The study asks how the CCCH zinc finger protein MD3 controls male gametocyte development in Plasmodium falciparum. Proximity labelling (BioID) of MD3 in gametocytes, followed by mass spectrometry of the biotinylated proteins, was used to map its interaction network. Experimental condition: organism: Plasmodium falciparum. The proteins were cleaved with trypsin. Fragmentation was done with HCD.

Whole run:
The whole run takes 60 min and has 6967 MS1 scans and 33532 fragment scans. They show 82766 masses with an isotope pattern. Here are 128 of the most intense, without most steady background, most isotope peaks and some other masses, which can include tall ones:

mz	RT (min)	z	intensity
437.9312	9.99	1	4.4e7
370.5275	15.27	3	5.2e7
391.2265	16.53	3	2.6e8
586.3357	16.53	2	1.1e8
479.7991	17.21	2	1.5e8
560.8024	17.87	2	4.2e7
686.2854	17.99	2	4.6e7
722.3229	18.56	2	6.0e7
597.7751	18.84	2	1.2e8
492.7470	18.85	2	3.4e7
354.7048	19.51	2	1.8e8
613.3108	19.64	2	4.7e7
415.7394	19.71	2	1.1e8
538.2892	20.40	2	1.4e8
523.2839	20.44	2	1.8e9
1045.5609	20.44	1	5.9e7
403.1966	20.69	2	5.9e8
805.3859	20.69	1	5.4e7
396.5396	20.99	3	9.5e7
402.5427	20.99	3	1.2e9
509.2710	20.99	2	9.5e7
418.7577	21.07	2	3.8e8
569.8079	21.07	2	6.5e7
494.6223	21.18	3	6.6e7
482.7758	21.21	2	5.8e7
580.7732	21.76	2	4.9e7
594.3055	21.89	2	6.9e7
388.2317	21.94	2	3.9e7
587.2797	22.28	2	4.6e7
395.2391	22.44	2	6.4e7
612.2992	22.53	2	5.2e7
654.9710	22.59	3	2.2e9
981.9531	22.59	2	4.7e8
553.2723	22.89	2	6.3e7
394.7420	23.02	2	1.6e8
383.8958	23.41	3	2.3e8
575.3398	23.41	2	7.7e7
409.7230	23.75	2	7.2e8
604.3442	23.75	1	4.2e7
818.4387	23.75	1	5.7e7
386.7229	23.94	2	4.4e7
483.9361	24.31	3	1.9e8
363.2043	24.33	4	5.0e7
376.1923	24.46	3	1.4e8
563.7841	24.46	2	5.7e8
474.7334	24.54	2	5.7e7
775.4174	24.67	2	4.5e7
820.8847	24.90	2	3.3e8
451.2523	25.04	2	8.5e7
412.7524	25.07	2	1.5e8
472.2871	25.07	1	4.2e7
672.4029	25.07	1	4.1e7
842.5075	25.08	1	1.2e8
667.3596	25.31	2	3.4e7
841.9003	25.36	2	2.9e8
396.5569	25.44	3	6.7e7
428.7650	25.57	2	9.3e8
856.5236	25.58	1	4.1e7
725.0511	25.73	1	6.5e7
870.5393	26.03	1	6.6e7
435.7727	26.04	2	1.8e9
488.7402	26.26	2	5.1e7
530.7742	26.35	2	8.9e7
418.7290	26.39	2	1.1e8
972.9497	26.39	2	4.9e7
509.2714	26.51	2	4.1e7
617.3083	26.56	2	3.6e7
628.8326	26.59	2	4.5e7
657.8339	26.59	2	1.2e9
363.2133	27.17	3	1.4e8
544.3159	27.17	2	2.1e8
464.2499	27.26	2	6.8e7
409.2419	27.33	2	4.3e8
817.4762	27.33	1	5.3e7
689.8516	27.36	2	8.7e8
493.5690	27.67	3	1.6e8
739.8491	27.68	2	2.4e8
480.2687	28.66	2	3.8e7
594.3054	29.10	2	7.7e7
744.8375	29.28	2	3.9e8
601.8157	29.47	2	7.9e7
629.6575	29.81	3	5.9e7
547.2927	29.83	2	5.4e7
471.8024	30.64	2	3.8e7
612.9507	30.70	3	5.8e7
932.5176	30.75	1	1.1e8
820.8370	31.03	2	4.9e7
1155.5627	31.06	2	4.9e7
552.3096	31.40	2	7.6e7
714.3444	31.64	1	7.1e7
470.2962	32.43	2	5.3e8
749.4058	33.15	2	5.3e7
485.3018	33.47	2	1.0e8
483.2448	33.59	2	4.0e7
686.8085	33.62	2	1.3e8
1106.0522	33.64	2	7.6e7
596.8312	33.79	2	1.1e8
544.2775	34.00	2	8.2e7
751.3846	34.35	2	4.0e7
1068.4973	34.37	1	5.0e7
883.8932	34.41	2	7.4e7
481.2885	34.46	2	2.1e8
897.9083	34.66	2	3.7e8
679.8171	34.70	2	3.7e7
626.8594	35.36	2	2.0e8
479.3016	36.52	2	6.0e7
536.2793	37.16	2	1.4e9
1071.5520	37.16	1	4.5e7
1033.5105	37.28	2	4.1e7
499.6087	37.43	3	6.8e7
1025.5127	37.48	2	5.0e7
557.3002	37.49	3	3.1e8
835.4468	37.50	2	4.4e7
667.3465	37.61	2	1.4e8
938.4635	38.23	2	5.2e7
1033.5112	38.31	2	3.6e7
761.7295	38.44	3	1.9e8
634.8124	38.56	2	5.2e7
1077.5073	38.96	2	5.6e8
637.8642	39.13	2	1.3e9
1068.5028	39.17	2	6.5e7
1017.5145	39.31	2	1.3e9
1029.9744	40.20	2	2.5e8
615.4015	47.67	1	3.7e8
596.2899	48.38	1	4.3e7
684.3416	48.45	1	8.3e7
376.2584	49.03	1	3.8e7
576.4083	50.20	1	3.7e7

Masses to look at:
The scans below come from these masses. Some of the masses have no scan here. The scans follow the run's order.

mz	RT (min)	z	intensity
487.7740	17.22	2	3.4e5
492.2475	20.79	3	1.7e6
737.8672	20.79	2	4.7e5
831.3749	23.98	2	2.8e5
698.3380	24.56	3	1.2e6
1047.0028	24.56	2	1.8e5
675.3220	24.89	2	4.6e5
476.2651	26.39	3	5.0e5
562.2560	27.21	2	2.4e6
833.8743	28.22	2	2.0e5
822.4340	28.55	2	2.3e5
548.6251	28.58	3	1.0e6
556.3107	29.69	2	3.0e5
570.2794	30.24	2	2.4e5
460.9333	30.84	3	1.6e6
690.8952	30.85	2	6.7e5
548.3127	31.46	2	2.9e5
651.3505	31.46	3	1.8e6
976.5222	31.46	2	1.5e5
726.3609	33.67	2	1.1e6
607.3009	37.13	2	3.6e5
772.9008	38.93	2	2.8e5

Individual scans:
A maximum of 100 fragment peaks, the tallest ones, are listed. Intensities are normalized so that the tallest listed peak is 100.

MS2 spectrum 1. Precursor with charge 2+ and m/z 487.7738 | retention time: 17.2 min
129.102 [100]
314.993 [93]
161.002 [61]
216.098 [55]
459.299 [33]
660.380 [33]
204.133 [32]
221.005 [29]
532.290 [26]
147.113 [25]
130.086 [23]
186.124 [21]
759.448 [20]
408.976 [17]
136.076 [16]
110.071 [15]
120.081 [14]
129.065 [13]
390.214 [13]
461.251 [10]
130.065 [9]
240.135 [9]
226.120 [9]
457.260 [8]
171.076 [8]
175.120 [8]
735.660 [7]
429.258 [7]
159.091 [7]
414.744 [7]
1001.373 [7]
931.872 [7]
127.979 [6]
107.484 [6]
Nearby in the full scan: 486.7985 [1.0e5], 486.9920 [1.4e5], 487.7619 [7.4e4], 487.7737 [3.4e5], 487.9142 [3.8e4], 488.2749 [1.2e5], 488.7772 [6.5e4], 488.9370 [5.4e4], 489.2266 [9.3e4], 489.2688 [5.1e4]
Likeliest peptide: TNVKAAWGK, 99%
Marked peaks: y1-H2O 129.102, y1-NH3 130.086, y1 147.113, imm(W) 159.091, y2-H2O 186.124, y2 204.133, b2 216.098, y3 390.214, y4 461.251, y5 532.290, y6 660.380, y7 759.448

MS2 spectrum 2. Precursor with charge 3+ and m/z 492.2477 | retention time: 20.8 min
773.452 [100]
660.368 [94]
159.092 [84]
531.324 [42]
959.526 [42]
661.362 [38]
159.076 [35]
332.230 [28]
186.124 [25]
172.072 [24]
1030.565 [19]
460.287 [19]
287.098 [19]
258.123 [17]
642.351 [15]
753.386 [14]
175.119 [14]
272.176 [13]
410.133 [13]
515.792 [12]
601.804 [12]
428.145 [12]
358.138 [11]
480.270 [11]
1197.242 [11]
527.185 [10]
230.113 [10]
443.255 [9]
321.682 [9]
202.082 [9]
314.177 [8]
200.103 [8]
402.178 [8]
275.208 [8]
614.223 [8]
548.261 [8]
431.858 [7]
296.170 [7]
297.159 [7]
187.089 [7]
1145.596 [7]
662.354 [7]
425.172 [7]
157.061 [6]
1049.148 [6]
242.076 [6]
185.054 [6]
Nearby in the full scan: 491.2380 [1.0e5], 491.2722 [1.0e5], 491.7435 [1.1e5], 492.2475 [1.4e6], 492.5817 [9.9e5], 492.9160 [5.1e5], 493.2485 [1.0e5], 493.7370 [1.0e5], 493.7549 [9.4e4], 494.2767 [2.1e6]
Likeliest peptide: ASNGDAWIEAQGKK, 99%
Marked peaks: b2 159.076, imm(W) 159.092, internal NG 172.072, internal GK 186.124, internal AQ 200.103, internal SN 202.082, internal AW 258.123, y2 275.208, internal NGD 287.098, y6-H2O^2+ 321.682, y3 332.230, internal NGDA 358.138, b5-NH3 428.145, y4 460.287, y8^2+ 480.270, y9^2+ 515.792, y5 531.324, y11^2+ 601.804, y6-H2O 642.351, y6 660.368, y7 773.452, y8 959.526, y9 1030.565, y10 1145.596

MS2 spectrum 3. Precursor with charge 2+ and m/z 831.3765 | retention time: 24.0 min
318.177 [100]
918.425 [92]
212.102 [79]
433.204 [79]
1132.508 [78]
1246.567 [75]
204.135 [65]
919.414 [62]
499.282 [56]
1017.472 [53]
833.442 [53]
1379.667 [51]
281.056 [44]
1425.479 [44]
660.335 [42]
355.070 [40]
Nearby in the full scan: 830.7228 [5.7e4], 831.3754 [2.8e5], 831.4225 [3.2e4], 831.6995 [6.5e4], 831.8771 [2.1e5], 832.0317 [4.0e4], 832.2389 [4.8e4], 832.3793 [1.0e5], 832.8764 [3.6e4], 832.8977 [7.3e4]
Likeliest peptide: VGMQNDVEENLDNGK, 99%
Marked peaks: y2 204.135, y3 318.177, y4 433.204, y6 660.335, y8 918.425, y9 1017.472, y10 1132.508, y11 1246.567

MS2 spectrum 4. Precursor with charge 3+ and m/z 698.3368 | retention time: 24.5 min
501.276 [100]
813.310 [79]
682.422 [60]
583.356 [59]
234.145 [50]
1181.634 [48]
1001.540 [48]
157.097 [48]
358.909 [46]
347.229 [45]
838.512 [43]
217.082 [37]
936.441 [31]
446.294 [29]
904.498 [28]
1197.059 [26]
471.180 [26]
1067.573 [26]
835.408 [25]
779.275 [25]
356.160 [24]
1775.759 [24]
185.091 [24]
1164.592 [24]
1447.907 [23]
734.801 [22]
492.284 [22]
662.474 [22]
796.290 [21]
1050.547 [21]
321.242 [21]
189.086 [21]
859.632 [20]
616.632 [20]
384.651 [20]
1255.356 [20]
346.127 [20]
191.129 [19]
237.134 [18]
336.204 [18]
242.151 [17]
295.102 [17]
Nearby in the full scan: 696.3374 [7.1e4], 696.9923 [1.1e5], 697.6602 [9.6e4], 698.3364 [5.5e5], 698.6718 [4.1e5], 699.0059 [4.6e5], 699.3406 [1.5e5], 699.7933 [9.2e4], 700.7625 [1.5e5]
Likeliest peptide: SPGNDNNNVNNDGVVHVLSK, 99%
Marked peaks: a2 157.097, b2 185.091, y2 234.145, internal VH 237.134, internal VVH 336.204, y3 347.229, b4 356.160, y4 446.294, b5 471.180, y5 583.356, y6 682.422, b8-NH3 796.290, b8 813.310, y8 838.512, y10-NH3 1050.547, y10 1067.573, y11-NH3 1164.592, y11 1181.634

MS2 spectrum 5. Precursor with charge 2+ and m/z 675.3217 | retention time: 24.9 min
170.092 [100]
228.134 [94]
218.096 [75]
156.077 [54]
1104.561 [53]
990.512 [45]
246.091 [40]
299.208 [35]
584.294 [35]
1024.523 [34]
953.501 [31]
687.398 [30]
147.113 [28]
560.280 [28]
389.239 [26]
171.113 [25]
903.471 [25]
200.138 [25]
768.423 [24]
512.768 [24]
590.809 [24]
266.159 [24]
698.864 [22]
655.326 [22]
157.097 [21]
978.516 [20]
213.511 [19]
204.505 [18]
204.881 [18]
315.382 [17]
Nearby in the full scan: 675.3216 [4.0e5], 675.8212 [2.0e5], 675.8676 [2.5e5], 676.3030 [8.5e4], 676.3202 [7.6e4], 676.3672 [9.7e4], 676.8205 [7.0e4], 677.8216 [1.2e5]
Likeliest peptide: NMNSSENLAELK, 99%
Marked peaks: y1 147.113, a2 218.096, b2 246.091, y3 389.239, y6 687.398, y8 903.471, y9 990.512, y10 1104.561

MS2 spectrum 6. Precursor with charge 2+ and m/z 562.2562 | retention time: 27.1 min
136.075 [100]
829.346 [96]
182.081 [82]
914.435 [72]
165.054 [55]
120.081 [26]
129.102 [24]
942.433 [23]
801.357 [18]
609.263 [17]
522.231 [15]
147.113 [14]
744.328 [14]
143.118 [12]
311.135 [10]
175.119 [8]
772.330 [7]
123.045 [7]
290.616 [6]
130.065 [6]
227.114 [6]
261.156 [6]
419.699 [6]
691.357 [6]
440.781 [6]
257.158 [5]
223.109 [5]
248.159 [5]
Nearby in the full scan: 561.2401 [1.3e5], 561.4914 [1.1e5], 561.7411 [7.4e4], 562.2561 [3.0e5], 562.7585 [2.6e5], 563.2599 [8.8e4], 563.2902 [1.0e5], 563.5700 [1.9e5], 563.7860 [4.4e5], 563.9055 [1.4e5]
Likeliest peptide: SRYDSYGLY, 99%
Marked peaks: imm(Y) 136.075, y1 182.081, b2-NH3 227.114, b4 522.231, b5 609.263, a6 744.328, b6 772.330, a7 801.357, b7 829.346, a8 914.435, b8 942.433

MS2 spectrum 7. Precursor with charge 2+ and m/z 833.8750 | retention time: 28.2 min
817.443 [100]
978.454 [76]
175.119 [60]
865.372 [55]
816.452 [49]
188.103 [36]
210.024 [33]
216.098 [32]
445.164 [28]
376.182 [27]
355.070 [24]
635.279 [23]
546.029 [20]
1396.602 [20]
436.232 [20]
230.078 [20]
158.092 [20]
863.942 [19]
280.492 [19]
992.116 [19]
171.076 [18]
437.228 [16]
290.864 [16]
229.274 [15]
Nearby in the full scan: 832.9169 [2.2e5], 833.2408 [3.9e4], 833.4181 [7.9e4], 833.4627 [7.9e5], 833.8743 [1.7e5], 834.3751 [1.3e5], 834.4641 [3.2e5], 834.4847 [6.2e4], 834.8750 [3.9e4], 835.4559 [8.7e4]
Likeliest peptide: NTNDMILTEC[+57.0215]VNDK, 90%
Marked peaks: a2 188.103, b2 216.098, y3 376.182, b4 445.164, y5 635.279, y7 865.372, y8 978.454

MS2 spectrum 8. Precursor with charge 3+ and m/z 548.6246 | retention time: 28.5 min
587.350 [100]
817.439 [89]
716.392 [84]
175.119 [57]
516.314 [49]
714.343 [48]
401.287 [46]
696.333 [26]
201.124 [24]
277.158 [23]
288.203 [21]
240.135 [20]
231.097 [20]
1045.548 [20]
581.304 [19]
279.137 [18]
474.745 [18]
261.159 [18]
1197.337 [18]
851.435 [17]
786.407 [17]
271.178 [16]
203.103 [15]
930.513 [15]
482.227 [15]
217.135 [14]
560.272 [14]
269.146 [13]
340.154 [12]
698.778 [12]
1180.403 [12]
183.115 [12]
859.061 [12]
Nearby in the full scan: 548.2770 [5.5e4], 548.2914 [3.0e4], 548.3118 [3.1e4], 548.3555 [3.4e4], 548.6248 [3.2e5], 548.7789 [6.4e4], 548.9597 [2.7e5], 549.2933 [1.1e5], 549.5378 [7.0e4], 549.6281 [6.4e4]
Likeliest peptide: EKQNVDITEADIIR, 99%
Marked peaks: y1 175.119, internal TE-CO 203.103, internal TE 231.097, b2-H2O 240.135, y2-NH3 271.178, y2 288.203, y3 401.287, y4 516.314, b5-H2O 581.304, y5 587.350, b6-H2O 696.333, b6 714.343, y6 716.392, y7 817.439, y8 930.513, y9 1045.548

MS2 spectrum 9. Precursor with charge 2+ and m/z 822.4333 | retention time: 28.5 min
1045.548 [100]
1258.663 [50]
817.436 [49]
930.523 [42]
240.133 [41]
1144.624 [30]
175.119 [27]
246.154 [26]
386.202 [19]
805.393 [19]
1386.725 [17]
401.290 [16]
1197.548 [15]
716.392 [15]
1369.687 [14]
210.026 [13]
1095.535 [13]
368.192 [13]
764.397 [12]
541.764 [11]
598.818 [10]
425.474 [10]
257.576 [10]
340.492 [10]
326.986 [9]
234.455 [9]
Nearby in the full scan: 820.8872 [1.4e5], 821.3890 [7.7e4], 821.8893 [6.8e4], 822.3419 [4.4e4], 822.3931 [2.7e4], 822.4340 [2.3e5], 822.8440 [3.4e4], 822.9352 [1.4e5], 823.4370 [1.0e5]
The same neutral mass as scan 8, in a different charge state and at about the same time. Shared peaks include scan 8's y1, y3, y6, y7, y8 and y9.
Likeliest peptide: EKQNVDITEADIIR, 99%
Marked peaks: y1 175.119, b2-H2O 240.133, b3-H2O 368.192, b3 386.202, y3 401.290, y6 716.392, y7 817.436, y8 930.523, y9 1045.548, y10 1144.624, y11 1258.663, y12-NH3 1369.687, y12 1386.725

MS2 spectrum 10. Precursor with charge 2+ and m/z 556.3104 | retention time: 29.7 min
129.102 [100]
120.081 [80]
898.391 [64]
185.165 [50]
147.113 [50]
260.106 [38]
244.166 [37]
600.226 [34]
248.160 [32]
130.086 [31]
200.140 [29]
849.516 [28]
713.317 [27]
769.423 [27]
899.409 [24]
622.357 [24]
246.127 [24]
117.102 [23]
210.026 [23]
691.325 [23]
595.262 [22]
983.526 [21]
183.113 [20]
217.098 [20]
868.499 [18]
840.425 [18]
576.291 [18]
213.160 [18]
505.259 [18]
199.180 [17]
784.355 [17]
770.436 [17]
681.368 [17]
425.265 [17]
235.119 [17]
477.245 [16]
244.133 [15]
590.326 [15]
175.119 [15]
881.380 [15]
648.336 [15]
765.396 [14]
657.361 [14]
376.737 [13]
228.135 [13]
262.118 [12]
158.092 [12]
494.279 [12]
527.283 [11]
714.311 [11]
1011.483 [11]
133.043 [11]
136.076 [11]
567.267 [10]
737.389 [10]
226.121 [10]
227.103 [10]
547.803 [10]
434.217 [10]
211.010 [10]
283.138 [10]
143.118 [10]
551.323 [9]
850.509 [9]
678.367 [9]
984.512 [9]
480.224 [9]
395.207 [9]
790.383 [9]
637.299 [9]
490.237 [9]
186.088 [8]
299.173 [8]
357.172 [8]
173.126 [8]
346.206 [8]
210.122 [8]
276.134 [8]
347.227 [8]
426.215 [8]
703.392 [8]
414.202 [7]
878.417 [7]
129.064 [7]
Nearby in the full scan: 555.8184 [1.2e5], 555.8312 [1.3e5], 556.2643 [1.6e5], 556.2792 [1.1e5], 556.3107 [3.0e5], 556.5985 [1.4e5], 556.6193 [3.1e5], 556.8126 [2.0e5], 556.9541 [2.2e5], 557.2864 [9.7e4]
Likeliest peptide: KDVFAGFVTK, 99%
Marked peaks: imm(F) 120.081, y1-H2O 129.102, y1-NH3 130.086, y1 147.113, b2-H2O 226.121, b2-NH3 227.103, b2 244.133, y2 248.160, internal FAG 276.134, y3 347.227, parent-NH3^2+ 547.803, y5 551.323, y6 622.357, b7 765.396, y7 769.423, y8 868.499, y9 983.526

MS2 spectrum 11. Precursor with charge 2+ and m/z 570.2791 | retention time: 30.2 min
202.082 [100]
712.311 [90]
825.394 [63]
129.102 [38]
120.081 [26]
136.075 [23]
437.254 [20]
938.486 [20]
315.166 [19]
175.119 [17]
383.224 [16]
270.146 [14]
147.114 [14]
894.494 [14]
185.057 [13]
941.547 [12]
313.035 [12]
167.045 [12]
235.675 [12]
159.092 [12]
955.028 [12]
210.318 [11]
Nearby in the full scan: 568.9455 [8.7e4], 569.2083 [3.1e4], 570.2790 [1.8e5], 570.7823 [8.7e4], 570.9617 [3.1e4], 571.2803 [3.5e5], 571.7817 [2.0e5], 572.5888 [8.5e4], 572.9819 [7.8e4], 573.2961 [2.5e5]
Likeliest peptide: SNLIC[+57.0215]DYVR, 99%
Marked peaks: imm(Y) 136.075, y1 175.119, b2-NH3 185.057, b2 202.082, b3 315.166, y3 437.254, y5 712.311, y6 825.394, y7 938.486

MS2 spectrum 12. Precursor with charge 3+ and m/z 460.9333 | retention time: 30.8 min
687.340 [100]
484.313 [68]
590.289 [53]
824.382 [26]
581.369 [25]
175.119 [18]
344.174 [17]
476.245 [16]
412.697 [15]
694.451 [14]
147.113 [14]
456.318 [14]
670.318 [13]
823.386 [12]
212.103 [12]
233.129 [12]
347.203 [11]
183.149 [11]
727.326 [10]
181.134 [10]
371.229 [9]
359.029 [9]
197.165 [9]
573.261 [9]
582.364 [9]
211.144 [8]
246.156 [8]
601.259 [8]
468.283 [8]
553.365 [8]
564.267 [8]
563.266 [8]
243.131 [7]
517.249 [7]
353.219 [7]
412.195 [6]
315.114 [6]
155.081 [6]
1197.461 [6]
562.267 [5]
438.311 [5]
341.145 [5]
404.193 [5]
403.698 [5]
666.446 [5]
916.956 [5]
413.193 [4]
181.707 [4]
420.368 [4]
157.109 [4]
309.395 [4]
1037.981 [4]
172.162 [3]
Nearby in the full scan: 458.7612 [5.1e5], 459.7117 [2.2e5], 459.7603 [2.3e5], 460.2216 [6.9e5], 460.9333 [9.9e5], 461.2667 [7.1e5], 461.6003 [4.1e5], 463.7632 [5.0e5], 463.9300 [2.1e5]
Likeliest peptide: KIEIPLPNETAR, 99%
Marked peaks: y1-H2O 157.109, y1 175.119, internal IP-CO 183.149, internal IP 211.144, internal PN 212.103, y2 246.156, internal PNE 341.145, y6^2+ 344.174, y3 347.203, b3-H2O 353.219, b3 371.229, a4 456.318, y4 476.245, b4 484.313, y5-NH3 573.261, b5 581.369, y5 590.289, y6-NH3 670.318, y6 687.340, b6 694.451

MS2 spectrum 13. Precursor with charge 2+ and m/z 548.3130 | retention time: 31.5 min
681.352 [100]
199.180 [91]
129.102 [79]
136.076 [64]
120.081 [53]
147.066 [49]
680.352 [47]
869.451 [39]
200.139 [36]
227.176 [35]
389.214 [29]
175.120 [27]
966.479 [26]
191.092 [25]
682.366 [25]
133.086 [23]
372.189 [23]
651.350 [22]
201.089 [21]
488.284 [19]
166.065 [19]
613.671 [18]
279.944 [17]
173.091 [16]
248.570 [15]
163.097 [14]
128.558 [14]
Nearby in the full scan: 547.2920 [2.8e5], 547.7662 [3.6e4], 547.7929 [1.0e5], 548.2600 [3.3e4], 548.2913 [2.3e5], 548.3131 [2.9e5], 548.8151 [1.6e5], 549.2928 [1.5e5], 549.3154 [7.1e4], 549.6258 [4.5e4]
Likeliest peptide: IIAFYVNQK, 99%
Marked peaks: imm(F) 120.081, y1-H2O 129.102, imm(Y) 136.076, a2 199.180, b2 227.176, y3-NH3 372.189, y3 389.214, y4 488.284, y5 651.350, y7 869.451

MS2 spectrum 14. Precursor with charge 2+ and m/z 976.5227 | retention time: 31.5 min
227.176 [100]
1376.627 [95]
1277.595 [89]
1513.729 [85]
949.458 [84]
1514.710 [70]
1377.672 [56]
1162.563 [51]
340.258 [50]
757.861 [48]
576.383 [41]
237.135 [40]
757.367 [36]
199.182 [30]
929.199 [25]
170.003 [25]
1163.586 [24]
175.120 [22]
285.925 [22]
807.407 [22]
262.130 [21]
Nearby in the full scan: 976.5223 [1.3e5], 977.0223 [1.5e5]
Likeliest peptide: ILIVHVDNVGSNQMASVR, 90%
Marked peaks: y1 175.120, a2 199.182, b2 227.176, internal VH 237.135, b3 340.258, b5 576.383, y14^2+ 757.367, y9 949.458, y11 1162.563, y12 1277.595, y14 1513.729

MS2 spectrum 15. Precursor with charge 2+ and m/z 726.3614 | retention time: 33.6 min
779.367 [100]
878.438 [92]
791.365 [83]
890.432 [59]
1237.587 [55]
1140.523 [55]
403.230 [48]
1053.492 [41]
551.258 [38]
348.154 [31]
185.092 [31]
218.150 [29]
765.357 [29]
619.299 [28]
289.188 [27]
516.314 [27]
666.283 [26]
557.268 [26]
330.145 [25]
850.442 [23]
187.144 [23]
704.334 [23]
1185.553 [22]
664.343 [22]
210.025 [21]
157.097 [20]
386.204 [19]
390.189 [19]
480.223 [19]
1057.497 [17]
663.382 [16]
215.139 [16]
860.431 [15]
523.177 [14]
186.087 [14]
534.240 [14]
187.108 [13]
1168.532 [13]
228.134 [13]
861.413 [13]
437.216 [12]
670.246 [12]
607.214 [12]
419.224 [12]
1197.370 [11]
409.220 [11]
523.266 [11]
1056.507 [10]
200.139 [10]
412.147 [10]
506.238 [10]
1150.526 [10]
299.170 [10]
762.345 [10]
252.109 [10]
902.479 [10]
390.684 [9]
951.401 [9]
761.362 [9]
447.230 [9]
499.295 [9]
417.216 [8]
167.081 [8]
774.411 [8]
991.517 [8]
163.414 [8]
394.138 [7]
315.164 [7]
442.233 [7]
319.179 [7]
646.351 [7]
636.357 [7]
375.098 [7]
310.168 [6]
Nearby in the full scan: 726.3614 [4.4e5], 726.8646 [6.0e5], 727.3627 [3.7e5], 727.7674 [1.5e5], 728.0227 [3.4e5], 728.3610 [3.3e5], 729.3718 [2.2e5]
Likeliest peptide: ITPSYVSFVD[-18.0106]GER, 65%; or ITPSYVSFVDGE[-18.0106]R, 20%; or something unlisted, 15%
Same sequence; the site is what is uncertain.
Marked peaks (first sequence): a2 187.144, b2 215.139, internal PSY-H2O 330.145, internal PSY 348.154, y8-NH3^2+ 437.216, y5 557.268, y11^2+ 619.299, y6 704.334, y7 791.365, y8 890.432, y9 1053.492, y10 1140.523, y11 1237.587

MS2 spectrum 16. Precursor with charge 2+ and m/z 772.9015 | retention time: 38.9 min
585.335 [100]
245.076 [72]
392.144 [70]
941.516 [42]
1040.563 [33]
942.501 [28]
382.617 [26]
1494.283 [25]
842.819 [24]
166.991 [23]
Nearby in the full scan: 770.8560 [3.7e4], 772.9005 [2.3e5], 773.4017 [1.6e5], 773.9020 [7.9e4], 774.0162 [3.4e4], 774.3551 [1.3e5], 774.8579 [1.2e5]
Likeliest peptide: EDFIVLQDPLNNK, 90%
Marked peaks: b2 245.076, b3 392.144, y5 585.335, y9 1040.563

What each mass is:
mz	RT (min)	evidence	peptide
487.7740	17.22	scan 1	TNVKAAWGK
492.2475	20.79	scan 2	ASNGDAWIEAQGKK
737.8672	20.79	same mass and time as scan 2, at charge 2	ASNGDAWIEAQGKK
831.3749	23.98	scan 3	VGMQNDVEENLDNGK
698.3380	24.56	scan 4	SPGNDNNNVNNDGVVHVLSK
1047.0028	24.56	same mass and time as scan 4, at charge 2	SPGNDNNNVNNDGVVHVLSK
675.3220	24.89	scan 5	NMNSSENLAELK
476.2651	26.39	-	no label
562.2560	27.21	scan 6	SRYDSYGLY
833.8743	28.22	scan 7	NTNDMILTEC[+57.0215]VNDK
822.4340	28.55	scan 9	EKQNVDITEADIIR
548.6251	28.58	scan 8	EKQNVDITEADIIR
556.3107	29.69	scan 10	KDVFAGFVTK
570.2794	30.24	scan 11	SNLIC[+57.0215]DYVR
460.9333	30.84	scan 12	KIEIPLPNETAR
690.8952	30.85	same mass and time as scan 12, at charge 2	KIEIPLPNETAR
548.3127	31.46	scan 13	IIAFYVNQK
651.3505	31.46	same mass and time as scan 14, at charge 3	ILIVHVDNVGSNQMASVR
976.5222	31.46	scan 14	ILIVHVDNVGSNQMASVR
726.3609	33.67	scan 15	ITPSYVSFVD[-18.0106]GER (site uncertain)
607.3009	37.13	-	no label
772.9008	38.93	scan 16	EDFIVLQDPLNNK